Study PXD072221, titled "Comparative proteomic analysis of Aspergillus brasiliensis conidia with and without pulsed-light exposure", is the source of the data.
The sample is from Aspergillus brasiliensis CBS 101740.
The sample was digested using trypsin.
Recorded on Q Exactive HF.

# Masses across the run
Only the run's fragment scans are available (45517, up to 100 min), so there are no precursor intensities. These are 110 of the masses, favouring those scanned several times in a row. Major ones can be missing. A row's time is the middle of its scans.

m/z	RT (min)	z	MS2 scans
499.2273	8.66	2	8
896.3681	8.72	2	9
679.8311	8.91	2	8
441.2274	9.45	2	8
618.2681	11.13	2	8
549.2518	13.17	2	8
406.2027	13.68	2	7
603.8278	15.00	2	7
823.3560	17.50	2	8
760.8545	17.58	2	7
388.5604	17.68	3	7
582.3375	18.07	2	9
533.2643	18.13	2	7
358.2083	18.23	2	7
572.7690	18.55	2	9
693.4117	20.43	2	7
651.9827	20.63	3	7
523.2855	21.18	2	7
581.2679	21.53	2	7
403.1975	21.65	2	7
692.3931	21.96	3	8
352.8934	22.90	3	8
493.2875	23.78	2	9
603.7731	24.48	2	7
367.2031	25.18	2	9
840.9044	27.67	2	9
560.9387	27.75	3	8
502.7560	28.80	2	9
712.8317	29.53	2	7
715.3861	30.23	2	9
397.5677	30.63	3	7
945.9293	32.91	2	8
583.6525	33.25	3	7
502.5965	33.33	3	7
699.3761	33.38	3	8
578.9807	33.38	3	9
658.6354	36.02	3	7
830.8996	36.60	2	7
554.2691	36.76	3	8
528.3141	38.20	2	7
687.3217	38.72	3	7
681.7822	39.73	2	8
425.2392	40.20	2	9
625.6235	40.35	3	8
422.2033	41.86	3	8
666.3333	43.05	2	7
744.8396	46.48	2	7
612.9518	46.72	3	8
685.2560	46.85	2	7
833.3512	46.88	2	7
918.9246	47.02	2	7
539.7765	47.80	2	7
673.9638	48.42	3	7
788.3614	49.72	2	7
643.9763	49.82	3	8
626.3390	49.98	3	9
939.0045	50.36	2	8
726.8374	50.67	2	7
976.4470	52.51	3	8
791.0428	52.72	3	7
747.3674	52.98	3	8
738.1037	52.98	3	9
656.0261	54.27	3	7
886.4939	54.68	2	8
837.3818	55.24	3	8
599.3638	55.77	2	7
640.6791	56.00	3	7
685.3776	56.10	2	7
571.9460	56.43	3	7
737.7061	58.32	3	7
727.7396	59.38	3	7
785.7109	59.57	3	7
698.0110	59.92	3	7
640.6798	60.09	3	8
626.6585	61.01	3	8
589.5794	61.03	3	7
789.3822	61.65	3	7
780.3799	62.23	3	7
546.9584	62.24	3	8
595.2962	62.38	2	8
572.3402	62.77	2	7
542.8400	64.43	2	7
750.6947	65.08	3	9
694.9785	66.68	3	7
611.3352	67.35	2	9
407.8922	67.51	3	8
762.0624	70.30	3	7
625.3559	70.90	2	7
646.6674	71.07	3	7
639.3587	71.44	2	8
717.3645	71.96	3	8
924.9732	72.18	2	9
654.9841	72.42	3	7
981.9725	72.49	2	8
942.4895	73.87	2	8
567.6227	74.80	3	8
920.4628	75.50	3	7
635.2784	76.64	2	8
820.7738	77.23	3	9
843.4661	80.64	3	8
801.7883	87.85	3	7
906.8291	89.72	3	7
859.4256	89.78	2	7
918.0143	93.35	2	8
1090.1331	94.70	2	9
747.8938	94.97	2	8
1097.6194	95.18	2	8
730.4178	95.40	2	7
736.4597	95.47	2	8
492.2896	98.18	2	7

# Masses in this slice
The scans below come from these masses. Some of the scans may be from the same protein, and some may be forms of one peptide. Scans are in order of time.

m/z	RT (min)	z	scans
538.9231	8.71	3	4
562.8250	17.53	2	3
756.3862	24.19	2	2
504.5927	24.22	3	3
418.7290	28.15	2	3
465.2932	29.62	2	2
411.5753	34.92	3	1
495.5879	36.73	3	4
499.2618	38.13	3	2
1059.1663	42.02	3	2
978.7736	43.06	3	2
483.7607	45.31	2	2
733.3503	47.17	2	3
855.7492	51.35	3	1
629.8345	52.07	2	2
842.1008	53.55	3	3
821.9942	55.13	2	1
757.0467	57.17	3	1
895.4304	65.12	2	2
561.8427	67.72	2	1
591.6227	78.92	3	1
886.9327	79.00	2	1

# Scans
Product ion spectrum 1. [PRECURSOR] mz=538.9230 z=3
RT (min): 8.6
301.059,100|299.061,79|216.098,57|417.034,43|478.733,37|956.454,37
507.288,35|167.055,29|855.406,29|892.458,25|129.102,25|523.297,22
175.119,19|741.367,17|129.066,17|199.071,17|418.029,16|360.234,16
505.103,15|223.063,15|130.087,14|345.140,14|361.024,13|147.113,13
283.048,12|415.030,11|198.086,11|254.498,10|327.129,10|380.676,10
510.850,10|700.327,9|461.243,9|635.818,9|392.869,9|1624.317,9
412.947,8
Interpretation: TNENTVTNAM(+15.99)YGKR, 0.99
Source protein: Alcohol dehydrogenase-like N-terminal domain-containing protein (ASPBRDRAFT_45633, A0A1L9UCB3)
Fragment annotation: 175.119 is y1, 360.234 is y3, 523.297 is y4, 741.367 is y6, 855.406 is y7, 956.454 is y8, 478.733 is y8^2, 635.818 is y11^2, 700.327 is y12^2, 216.098 is b2, 345.140 is b3, 892.458 is y8-CH4SO, 198.086 is b2-H2O, 199.071 is b2-NH3, 327.129 is b3-H2O

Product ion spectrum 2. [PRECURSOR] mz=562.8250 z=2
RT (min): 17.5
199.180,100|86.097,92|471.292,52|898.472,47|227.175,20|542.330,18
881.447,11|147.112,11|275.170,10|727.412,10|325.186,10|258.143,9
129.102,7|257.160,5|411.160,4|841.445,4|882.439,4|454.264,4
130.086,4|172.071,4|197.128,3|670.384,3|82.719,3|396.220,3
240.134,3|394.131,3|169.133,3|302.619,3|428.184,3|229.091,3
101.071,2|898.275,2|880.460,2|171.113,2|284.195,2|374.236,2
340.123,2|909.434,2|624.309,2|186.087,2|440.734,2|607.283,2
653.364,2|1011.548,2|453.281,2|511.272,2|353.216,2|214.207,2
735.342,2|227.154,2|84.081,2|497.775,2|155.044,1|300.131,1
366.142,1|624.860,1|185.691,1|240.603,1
Interpretation: LIGNGQAPVQK, 0.99
Source protein: Alcohol dehydrogenase-like N-terminal domain-containing protein (ASPBRDRAFT_45633, A0A1L9UCB3)
Fragment annotation: 147.112 is y1, 275.170 is y2, 374.236 is y3, 471.292 is y4, 542.330 is y5, 670.384 is y6, 727.412 is y7, 841.445 is y8, 898.472 is y9, 1011.548 is y10, 227.175 is b2, 284.195 is b3, 129.102 is y1-H2O, 130.086 is y1-NH3, 257.160 is y2-H2O, 258.143 is y2-NH3, 453.281 is y4-H2O, 454.264 is y4-NH3, 653.364 is y6-NH3, 881.447 is y9-NH3, 497.775 is y10-NH3^2, 199.180 is a2, 169.133 is int PV-CO, 171.113 is int IG, 172.071 is int GN, 186.087 is int GQ, 197.128 is int PV, 229.091 is int GNG, 300.131 is int NGQ, 325.186 is int PVQ, 396.220 is int QAPV, 84.081 is immonium K-NH3, 86.097 is immonium L/I, 101.071 is immonium Q

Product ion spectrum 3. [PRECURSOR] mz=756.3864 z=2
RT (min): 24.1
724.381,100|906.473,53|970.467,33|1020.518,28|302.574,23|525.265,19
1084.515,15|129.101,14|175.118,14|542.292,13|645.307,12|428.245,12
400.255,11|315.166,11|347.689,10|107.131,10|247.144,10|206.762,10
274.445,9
Interpretation: KGEINPLDM(+15.99)VSHR, 0.90
Source protein: Alcohol dehydrogenase-like N-terminal domain-containing protein (ASPBRDRAFT_45633, A0A1L9UCB3)
Fragment annotation: 175.118 is y1, 645.307 is y5, 970.467 is y8, 1084.515 is y9, 315.166 is b3, 428.245 is b4, 542.292 is b5, 906.473 is y8-CH4SO, 1020.518 is y9-CH4SO, 525.265 is b5-NH3, 400.255 is a4, 724.381 is precursor-CH4SO^2

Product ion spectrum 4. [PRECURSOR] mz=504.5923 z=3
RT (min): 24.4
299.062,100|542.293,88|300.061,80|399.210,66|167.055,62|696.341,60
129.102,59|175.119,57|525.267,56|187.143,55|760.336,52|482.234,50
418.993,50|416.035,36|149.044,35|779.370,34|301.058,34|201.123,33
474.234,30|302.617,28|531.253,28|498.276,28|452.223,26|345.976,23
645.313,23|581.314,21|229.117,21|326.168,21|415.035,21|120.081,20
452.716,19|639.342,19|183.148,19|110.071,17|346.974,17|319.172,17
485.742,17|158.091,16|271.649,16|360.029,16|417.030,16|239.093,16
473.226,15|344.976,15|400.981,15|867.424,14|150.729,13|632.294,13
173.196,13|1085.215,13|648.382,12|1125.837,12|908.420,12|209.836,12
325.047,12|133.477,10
Same neutral mass as scan 3, in a different charge state and at about the same time. Shared peaks include that scan's b5, y1 and y5.
Interpretation: KGEINPLDM(+15.99)VSHR, 0.99
Source protein: Alcohol dehydrogenase-like N-terminal domain-containing protein (ASPBRDRAFT_45633, A0A1L9UCB3)
Fragment annotation: 175.119 is y1, 399.210 is y3, 498.276 is y4, 645.313 is y5, 760.336 is y6, 485.742 is y8^2, 542.293 is b5, 271.649 is b5^2, 639.342 is b6, 158.091 is y1-NH3, 581.314 is y5-CH4SO, 696.341 is y6-CH4SO, 525.267 is b5-NH3, 326.168 is int PLD, 110.071 is immonium H

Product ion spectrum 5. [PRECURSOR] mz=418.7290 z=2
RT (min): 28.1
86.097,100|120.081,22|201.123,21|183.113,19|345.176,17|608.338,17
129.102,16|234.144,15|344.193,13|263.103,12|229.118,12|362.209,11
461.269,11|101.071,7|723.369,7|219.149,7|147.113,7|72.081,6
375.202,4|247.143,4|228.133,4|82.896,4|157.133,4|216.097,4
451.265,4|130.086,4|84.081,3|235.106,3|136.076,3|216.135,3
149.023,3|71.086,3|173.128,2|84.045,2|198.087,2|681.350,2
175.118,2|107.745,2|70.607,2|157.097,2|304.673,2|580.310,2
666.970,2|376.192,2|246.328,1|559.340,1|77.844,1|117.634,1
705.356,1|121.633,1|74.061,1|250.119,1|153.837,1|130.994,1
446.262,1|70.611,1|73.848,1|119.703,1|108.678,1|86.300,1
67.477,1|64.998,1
Interpretation: LDFVQSK, 0.99
Source protein: Alcohol dehydrogenase-like N-terminal domain-containing protein (ASPBRDRAFT_45633, A0A1L9UCB3)
Fragment annotation: 147.113 is y1, 234.144 is y2, 362.209 is y3, 461.269 is y4, 608.338 is y5, 304.673 is y5^2, 723.369 is y6, 229.118 is b2, 376.192 is b3, 129.102 is y1-H2O, 130.086 is y1-NH3, 216.135 is y2-H2O, 344.193 is y3-H2O, 345.176 is y3-NH3, 705.356 is y6-H2O, 201.123 is a2, 198.087 is int QS-H2O, 216.097 is int QS, 219.149 is int FV-CO, 228.133 is int VQ, 235.106 is int DF-CO, 247.143 is int FV, 263.103 is int DF, 375.202 is int FVQ, 72.081 is immonium V, 84.045 is immonium Q-NH3, 84.081 is immonium K-NH3, 86.097 is immonium L/I, 101.071 is immonium Q, 120.081 is immonium F

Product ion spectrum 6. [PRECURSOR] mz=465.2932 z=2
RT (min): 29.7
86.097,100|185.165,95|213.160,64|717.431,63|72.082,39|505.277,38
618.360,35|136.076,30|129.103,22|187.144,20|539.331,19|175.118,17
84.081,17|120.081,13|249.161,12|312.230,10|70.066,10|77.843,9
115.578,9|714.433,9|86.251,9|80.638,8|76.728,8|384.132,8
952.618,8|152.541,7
Interpretation: VIVITGATR, 0.99
Source protein: Uncharacterized protein (ASPBRDRAFT_78426, A0A1L9U7X2)
Fragment annotation: 175.118 is y1, 505.277 is y5, 618.360 is y6, 717.431 is y7, 213.160 is b2, 312.230 is b3, 185.165 is a2, 72.082 is immonium V, 86.097 is immonium L/I

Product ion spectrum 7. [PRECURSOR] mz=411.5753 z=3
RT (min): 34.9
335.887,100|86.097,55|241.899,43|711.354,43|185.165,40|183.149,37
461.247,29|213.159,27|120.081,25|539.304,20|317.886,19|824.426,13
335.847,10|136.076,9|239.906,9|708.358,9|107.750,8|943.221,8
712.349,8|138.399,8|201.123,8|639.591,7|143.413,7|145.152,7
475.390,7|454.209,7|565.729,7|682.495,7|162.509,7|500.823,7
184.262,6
Interpretation: VLVPIGDHINR, 0.99
Source protein: Isocitrate lyase (ASPBRDRAFT_31894, A0A1L9UEC2)
Fragment annotation: 539.304 is y4, 711.354 is y6, 461.247 is y8^2, 213.159 is b2, 185.165 is a2, 86.097 is immonium L/I

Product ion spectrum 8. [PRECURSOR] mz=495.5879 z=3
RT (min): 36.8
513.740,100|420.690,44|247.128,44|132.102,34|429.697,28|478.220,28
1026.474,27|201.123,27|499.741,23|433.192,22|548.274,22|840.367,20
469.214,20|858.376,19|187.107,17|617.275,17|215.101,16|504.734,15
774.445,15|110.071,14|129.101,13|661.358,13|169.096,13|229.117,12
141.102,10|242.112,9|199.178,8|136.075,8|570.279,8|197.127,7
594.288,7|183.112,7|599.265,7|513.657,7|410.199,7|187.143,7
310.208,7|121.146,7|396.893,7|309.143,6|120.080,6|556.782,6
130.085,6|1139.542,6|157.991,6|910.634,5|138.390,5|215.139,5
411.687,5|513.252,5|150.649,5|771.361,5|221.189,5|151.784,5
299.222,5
Interpretation: HSAHPSPGSPALVDL, 0.99
Source protein: Alcohol dehydrogenase-like N-terminal domain-containing protein (ASPBRDRAFT_45633, A0A1L9UCB3)
Fragment annotation: 132.102 is y1, 247.128 is y2, 433.192 is b4, 617.275 is b6, 309.143 is b6^2, 771.361 is b8, 858.376 is b9, 429.697 is b9^2, 478.220 is b10^2, 1026.474 is b11, 513.740 is b11^2, 1139.542 is b12, 570.279 is b12^2, 229.117 is y2-H2O, 599.265 is b6-H2O, 840.367 is b9-H2O, 420.690 is b9-H2O^2, 469.214 is b10-H2O^2, 504.734 is b11-H2O^2, 141.102 is int PA-CO, 169.096 is int PA, 187.107 is int VD-CO, 215.101 is int VD, 242.112 is int SPG, 410.199 is int PGSPA, 110.071 is immonium H

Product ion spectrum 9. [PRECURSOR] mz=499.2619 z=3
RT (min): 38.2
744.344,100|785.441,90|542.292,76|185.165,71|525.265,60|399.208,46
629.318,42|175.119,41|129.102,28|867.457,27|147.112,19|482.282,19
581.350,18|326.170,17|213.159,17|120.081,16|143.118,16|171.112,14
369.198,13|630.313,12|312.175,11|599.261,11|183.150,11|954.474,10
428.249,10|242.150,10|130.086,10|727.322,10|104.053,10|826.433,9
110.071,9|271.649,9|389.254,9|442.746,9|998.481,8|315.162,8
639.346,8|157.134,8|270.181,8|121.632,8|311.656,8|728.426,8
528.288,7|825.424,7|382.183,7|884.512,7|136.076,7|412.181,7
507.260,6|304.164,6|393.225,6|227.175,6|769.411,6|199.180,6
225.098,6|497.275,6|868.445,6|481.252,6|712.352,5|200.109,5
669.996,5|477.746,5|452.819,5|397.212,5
Against scan 4, the neutral mass is about 15.99 Da lighter. Shared peaks include scan 4's b5, b5^2, b6, y1 and y3. Shifted by that mass, divided by the ion's charge: scan 4's y5 to 629.318, y6 to 744.344, y8^2 to 477.746.
Interpretation: KGEINPLDMVSHR, 0.99
Source protein: Alcohol dehydrogenase-like N-terminal domain-containing protein (ASPBRDRAFT_45633, A0A1L9UCB3)
Fragment annotation: 175.119 is y1, 312.175 is y2, 399.208 is y3, 200.109 is y3^2, 629.318 is y5, 744.344 is y6, 954.474 is y8, 477.746 is y8^2, 315.162 is b3, 428.249 is b4, 542.292 is b5, 271.649 is b5^2, 639.346 is b6, 867.457 is b8, 998.481 is b9, 382.183 is y3-NH3, 481.252 is y4-NH3, 727.322 is y6-NH3, 525.265 is b5-NH3, 225.098 is int SH, 326.170 is int PLD, 104.053 is immonium M, 110.071 is immonium H

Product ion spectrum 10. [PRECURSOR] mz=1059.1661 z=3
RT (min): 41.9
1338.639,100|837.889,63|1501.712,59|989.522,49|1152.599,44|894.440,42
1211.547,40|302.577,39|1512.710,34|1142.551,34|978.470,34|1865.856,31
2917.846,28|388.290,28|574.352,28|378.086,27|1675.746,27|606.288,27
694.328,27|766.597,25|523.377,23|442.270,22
Interpretation: AVGHSGNATVTTDVSNYYGEYGQETGEKIK, 0.90
Source protein: Alcohol dehydrogenase-like N-terminal domain-containing protein (ASPBRDRAFT_45633, A0A1L9UCB3)
Fragment annotation: 388.290 is y3, 574.352 is y5, 989.522 is y9, 1152.599 is y10, 1338.639 is y12, 1501.712 is y13, 1865.856 is y16, 694.328 is b8, 894.440 is b10, 1211.547 is b13, 606.288 is b13^2, 837.889 is b17^2, 978.470 is b11-NH3

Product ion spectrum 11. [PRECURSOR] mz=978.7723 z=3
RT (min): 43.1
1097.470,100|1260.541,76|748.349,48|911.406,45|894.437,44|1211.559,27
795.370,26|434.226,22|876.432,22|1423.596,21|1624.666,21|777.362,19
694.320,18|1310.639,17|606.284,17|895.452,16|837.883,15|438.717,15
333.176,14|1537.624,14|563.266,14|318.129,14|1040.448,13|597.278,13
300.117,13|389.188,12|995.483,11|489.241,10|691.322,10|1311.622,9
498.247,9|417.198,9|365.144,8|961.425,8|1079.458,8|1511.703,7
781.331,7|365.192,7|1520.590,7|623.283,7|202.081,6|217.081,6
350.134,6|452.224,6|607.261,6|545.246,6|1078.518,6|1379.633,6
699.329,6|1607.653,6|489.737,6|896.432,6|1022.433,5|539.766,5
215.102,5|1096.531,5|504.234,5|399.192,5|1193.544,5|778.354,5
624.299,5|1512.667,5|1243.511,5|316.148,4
Against scan 10, this peptide measures about 241.18 Da lighter. Recurring here: scan 10's b8, b10, b13, b13^2 and b17^2. Moved by the same mass: scan 10's y5 to 333.176 (y3 here), y9 to 748.349 (y7 here), y10 to 911.406 (y8 here), y12 to 1097.470 (y10 here), y13 to 1260.541 (y11 here).
Interpretation: AVGHSGNATVTTDVSNYYGEYGQETGEK, 0.99
Source protein: Alcohol dehydrogenase-like N-terminal domain-containing protein (ASPBRDRAFT_45633, A0A1L9UCB3)
Fragment annotation: 333.176 is y3, 434.226 is y4, 563.266 is y5, 691.322 is y6, 748.349 is y7, 911.406 is y8, 1040.448 is y9, 1097.470 is y10, 1260.541 is y11, 1423.596 is y12, 1537.624 is y13, 1624.666 is y14, 365.192 is b4, 452.224 is b5, 623.283 is b7, 694.320 is b8, 795.370 is b9, 894.437 is b10, 995.483 is b11, 498.247 is b11^2, 1096.531 is b12, 1211.559 is b13, 606.284 is b13^2, 1310.639 is b14, 699.329 is b15^2, 1511.703 is b16, 837.883 is b17^2, 316.148 is y3-NH3, 417.198 is y4-NH3, 1022.433 is y9-H2O, 1079.458 is y10-H2O, 1243.511 is y11-NH3, 1607.653 is y14-NH3, 777.362 is b9-H2O, 778.354 is b9-NH3, 389.188 is b9-H2O^2, 876.432 is b10-H2O, 438.717 is b10-H2O^2, 489.241 is b11-H2O^2, 489.737 is b11-NH3^2, 1078.518 is b12-H2O, 539.766 is b12-H2O^2, 1193.544 is b13-H2O, 597.278 is b13-H2O^2, 1379.633 is b15-H2O, 202.081 is int SN, 215.102 is int DV, 217.081 is int TD, 300.117 is int TTD-H2O, 318.129 is int TTD, 350.134 is int YGE, 365.144 is int SNY

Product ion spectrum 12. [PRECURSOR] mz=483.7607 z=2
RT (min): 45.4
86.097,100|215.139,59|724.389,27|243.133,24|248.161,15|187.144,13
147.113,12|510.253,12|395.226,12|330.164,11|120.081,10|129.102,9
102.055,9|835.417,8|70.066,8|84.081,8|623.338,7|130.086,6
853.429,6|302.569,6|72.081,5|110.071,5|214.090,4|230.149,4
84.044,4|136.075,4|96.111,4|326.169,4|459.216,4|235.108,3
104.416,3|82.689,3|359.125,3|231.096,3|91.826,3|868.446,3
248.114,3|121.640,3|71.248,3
Interpretation: LETLDFTK, 0.99
Source protein: Alcohol dehydrogenase-like N-terminal domain-containing protein (ASPBRDRAFT_45633, A0A1L9UCB3)
Fragment annotation: 147.113 is y1, 248.161 is y2, 395.226 is y3, 510.253 is y4, 623.338 is y5, 724.389 is y6, 853.429 is y7, 243.133 is b2, 129.102 is y1-H2O, 130.086 is y1-NH3, 230.149 is y2-H2O, 835.417 is y7-H2O, 326.169 is b3-H2O, 215.139 is a2, 231.096 is int ET, 330.164 is int TLD, 84.044 is immonium E-H2O, 84.081 is immonium K-NH3, 86.097 is immonium L/I, 102.055 is immonium E, 120.081 is immonium F

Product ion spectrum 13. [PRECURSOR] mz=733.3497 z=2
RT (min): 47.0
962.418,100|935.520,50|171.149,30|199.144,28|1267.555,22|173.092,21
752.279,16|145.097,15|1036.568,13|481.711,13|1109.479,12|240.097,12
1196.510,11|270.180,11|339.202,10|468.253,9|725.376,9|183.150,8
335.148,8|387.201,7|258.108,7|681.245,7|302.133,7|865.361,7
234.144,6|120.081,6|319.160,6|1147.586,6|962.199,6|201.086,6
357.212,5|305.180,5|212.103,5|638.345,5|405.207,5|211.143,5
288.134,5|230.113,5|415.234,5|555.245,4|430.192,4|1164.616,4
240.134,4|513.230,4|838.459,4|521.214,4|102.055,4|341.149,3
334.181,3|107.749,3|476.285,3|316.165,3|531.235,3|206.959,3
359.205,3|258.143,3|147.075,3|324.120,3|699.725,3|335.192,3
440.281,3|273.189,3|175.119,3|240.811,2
Interpretation: VVASFPIAC(+57.02)GEC(+57.02)R, 0.99
Source protein: Alcohol dehydrogenase-like N-terminal domain-containing protein (ASPBRDRAFT_45633, A0A1L9UCB3)
Fragment annotation: 175.119 is y1, 335.148 is y2, 521.214 is y4, 681.245 is y5, 752.279 is y6, 865.361 is y7, 962.418 is y8, 481.711 is y8^2, 1109.479 is y9, 555.245 is y9^2, 1196.510 is y10, 1267.555 is y11, 199.144 is b2, 270.180 is b3, 357.212 is b4, 339.202 is b4-H2O, 171.149 is a2, 183.150 is int PI-CO, 211.143 is int PI, 240.134 is int VAS-H2O, 258.143 is int VAS, 102.055 is immonium E, 120.081 is immonium F
Apparently also in the isolation window: TAEQTPLSGLYASK (2+, m/z 733.38): 173.092 is b2, 234.144 is y2, 302.133 is b3, 305.180 is y3, 430.192 is b4, 531.235 is b5, 638.345 is y6, 725.376 is y7, 838.459 is y8, 935.520 is y9, 1036.568 is y10, 1164.616 is y11

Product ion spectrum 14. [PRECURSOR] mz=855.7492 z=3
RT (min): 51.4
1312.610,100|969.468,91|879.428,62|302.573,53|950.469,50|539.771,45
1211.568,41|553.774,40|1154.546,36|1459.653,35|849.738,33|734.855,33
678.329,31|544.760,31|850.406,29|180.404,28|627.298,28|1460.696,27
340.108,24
Interpretation: RTSGIFGYSHFTGGFAGGQAEYVR, 0.90
Source protein: Alcohol dehydrogenase-like N-terminal domain-containing protein (ASPBRDRAFT_45633, A0A1L9UCB3)
Fragment annotation: 879.428 is y8, 950.469 is y9, 1154.546 is y11, 1211.568 is y12, 1312.610 is y13, 1459.653 is y14, 969.468 is b9, 553.774 is b10^2, 627.298 is b11^2, 734.855 is b14^2, 544.760 is b10-H2O^2, 849.738 is precursor-H2O^3

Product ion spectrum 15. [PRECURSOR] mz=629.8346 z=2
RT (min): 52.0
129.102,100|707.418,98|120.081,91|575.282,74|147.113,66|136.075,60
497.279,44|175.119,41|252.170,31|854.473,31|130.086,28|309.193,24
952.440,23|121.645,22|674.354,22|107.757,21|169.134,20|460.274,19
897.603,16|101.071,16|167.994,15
Interpretation: no peptide assigned

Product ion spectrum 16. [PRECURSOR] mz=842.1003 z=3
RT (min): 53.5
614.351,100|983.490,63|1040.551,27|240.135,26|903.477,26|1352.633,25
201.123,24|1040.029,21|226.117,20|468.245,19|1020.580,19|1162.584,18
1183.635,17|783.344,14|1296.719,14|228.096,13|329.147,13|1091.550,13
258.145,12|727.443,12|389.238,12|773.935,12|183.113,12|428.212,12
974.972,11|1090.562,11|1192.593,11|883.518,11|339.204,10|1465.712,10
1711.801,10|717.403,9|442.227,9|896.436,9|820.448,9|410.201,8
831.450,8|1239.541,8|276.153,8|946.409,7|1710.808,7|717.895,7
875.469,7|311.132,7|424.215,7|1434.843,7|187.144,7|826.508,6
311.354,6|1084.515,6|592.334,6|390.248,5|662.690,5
Interpretation: VTGSTIC(+57.02)GSDLHLYHGVIPQLEK, 0.99
Source protein: Alcohol dehydrogenase-like N-terminal domain-containing protein (ASPBRDRAFT_45633, A0A1L9UCB3)
Fragment annotation: 276.153 is y2, 389.238 is y3, 614.351 is y5, 727.443 is y6, 826.508 is y7, 883.518 is y8, 1020.580 is y9, 1183.635 is y10, 592.334 is y10^2, 1296.719 is y11, 717.403 is y12^2, 773.935 is y13^2, 831.450 is y14^2, 903.477 is y16^2, 983.490 is y17^2, 1040.029 is y18^2, 1090.562 is y19^2, 1162.584 is y21^2, 201.123 is b2, 258.145 is b3, 974.972 is y17-NH3^2, 183.113 is b2-H2O, 240.135 is b3-H2O, 428.212 is b5-H2O, 226.117 is int PQ, 339.204 is int IPQ, 468.245 is int PQLE

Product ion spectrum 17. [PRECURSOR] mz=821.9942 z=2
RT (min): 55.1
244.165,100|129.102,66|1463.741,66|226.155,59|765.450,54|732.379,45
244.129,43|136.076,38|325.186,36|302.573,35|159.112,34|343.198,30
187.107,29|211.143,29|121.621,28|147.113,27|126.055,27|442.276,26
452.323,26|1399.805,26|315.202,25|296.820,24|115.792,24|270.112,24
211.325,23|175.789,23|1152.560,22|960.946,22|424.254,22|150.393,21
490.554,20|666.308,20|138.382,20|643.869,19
Interpretation: IPKLETLDFTKLPK, 0.90
Source protein: Alcohol dehydrogenase-like N-terminal domain-containing protein (ASPBRDRAFT_45633, A0A1L9UCB3)
Fragment annotation: 147.113 is y1, 244.165 is y2, 765.450 is y13^2, 211.143 is b2, 452.323 is b4, 643.869 is b11^2, 1399.805 is b12, 129.102 is y1-H2O, 226.155 is y2-H2O

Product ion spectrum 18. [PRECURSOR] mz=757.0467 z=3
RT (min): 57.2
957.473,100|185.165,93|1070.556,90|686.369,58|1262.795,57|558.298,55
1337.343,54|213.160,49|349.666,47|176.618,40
Interpretation: LVTFDEAVDAHLAAEGAPQSAR isolated at M+1, 0.60
Source protein: Isocitrate lyase (ASPBRDRAFT_31894, A0A1L9UEC2), if the peptide is right
Fragment annotation: 558.298 is y5, 957.473 is y10, 1070.556 is y11, 213.160 is b2, 185.165 is a2

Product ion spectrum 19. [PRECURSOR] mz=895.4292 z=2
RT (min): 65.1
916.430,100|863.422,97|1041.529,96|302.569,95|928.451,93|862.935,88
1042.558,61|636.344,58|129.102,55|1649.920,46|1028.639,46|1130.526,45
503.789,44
Interpretation: LEDM(+15.99)DKLYELFSNR isolated at M+1, 0.60
Source protein: Alcohol dehydrogenase-like N-terminal domain-containing protein (ASPBRDRAFT_45633, A0A1L9UCB3), if the peptide is right
Fragment annotation: 636.344 is y5, 928.451 is y7, 1041.529 is y8

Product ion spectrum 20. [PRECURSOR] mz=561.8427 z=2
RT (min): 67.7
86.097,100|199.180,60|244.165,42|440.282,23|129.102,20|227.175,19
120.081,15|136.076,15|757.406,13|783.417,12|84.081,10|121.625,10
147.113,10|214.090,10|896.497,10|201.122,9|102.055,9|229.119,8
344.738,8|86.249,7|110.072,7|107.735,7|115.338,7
Interpretation: LIIDLDPVPK, 0.99
Source protein: Uncharacterized protein (ASPBRDRAFT_117292, A0A1L9UUW8)
Fragment annotation: 147.113 is y1, 244.165 is y2, 440.282 is y4, 783.417 is y7, 896.497 is y8, 227.175 is b2, 129.102 is y1-H2O, 199.180 is a2, 201.122 is int ID-CO, 229.119 is int ID, 84.081 is immonium K-NH3, 86.097 is immonium L/I

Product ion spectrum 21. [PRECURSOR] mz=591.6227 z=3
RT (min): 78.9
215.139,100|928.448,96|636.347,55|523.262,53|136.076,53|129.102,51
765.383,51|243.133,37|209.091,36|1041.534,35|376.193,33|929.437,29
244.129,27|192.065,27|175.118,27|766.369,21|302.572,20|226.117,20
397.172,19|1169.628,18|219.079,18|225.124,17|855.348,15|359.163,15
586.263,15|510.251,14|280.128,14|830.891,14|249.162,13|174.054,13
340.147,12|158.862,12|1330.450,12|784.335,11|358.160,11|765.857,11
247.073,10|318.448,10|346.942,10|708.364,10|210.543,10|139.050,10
Interpretation: LEDMDKLYELFSNR, 0.99
Source protein: Alcohol dehydrogenase-like N-terminal domain-containing protein (ASPBRDRAFT_45633, A0A1L9UCB3)
Fragment annotation: 175.118 is y1, 376.193 is y3, 523.262 is y4, 636.347 is y5, 765.383 is y6, 928.448 is y7, 1041.534 is y8, 1169.628 is y9, 765.857 is y12^2, 243.133 is b2, 358.160 is b3, 359.163 is y3-NH3, 225.124 is b2-H2O, 340.147 is b3-H2O, 215.139 is a2, 219.079 is int DM-CO, 244.129 is int DK, 247.073 is int DM, 136.076 is immonium Y

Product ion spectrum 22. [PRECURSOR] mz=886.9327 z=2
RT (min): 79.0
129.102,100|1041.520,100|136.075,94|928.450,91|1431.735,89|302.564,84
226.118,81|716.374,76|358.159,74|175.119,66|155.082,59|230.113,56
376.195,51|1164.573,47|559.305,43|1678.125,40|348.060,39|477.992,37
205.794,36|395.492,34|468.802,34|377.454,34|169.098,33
Same neutral mass as scan 21, in a different charge state and at about the same time. Shared peaks include scan 21's b3, y1, y3, y7 and y8.
Interpretation: LEDMDKLYELFSNR, 0.90
Source protein: Alcohol dehydrogenase-like N-terminal domain-containing protein (ASPBRDRAFT_45633, A0A1L9UCB3)
Fragment annotation: 175.119 is y1, 376.195 is y3, 928.450 is y7, 1041.520 is y8, 358.159 is b3, 136.075 is immonium Y

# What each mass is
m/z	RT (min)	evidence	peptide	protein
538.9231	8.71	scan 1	TNENTVTNAM(+15.99)YGKR	Alcohol dehydrogenase-like N-terminal domain-containing protein (A0A1L9UCB3)
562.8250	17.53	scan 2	LIGNGQAPVQK	Alcohol dehydrogenase-like N-terminal domain-containing protein (A0A1L9UCB3)
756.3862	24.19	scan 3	KGEINPLDM(+15.99)VSHR	Alcohol dehydrogenase-like N-terminal domain-containing protein (A0A1L9UCB3)
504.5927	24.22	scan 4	KGEINPLDM(+15.99)VSHR	Alcohol dehydrogenase-like N-terminal domain-containing protein (A0A1L9UCB3)
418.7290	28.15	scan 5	LDFVQSK	Alcohol dehydrogenase-like N-terminal domain-containing protein (A0A1L9UCB3)
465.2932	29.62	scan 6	VIVITGATR	Uncharacterized protein (A0A1L9U7X2)
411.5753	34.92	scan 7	VLVPIGDHINR	Isocitrate lyase (A0A1L9UEC2)
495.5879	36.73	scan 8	HSAHPSPGSPALVDL	Alcohol dehydrogenase-like N-terminal domain-containing protein (A0A1L9UCB3)
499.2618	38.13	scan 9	KGEINPLDMVSHR	Alcohol dehydrogenase-like N-terminal domain-containing protein (A0A1L9UCB3)
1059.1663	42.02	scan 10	AVGHSGNATVTTDVSNYYGEYGQETGEKIK	Alcohol dehydrogenase-like N-terminal domain-containing protein (A0A1L9UCB3)
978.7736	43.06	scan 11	AVGHSGNATVTTDVSNYYGEYGQETGEK	Alcohol dehydrogenase-like N-terminal domain-containing protein (A0A1L9UCB3)
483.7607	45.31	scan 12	LETLDFTK	Alcohol dehydrogenase-like N-terminal domain-containing protein (A0A1L9UCB3)
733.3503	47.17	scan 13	VVASFPIAC(+57.02)GEC(+57.02)R	Alcohol dehydrogenase-like N-terminal domain-containing protein (A0A1L9UCB3)
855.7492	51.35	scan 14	RTSGIFGYSHFTGGFAGGQAEYVR	Alcohol dehydrogenase-like N-terminal domain-containing protein (A0A1L9UCB3)
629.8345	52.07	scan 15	unknown	-
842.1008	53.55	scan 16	VTGSTIC(+57.02)GSDLHLYHGVIPQLEK	Alcohol dehydrogenase-like N-terminal domain-containing protein (A0A1L9UCB3)
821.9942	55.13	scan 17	IPKLETLDFTKLPK	Alcohol dehydrogenase-like N-terminal domain-containing protein (A0A1L9UCB3)
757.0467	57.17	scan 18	LVTFDEAVDAHLAAEGAPQSAR isolated at M+1 (uncertain)	Isocitrate lyase (A0A1L9UEC2), if the peptide is right
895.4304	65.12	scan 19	LEDM(+15.99)DKLYELFSNR isolated at M+1 (uncertain)	Alcohol dehydrogenase-like N-terminal domain-containing protein (A0A1L9UCB3), if the peptide is right
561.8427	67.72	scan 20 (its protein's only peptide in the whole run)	LIIDLDPVPK	Uncharacterized protein (A0A1L9UUW8) (rests on one peptide)
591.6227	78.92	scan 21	LEDMDKLYELFSNR	Alcohol dehydrogenase-like N-terminal domain-containing protein (A0A1L9UCB3)
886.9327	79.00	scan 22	LEDMDKLYELFSNR	Alcohol dehydrogenase-like N-terminal domain-containing protein (A0A1L9UCB3)

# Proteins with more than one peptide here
- Scans 1, 2, 3, 4, 5, 8, 9, 10, 11, 12, 13, 14, 16, 17, 21 and 22: 13 peptides of Alcohol dehydrogenase-like N-terminal domain-containing protein (ASPBRDRAFT_45633, A0A1L9UCB3). These scans cover residues 13-42, 72-94, 122-134, 147-183, 264-284, 371-381, 392-404, 407-420 and 433-447 of its 447 residues. Scan 19 may belong here too.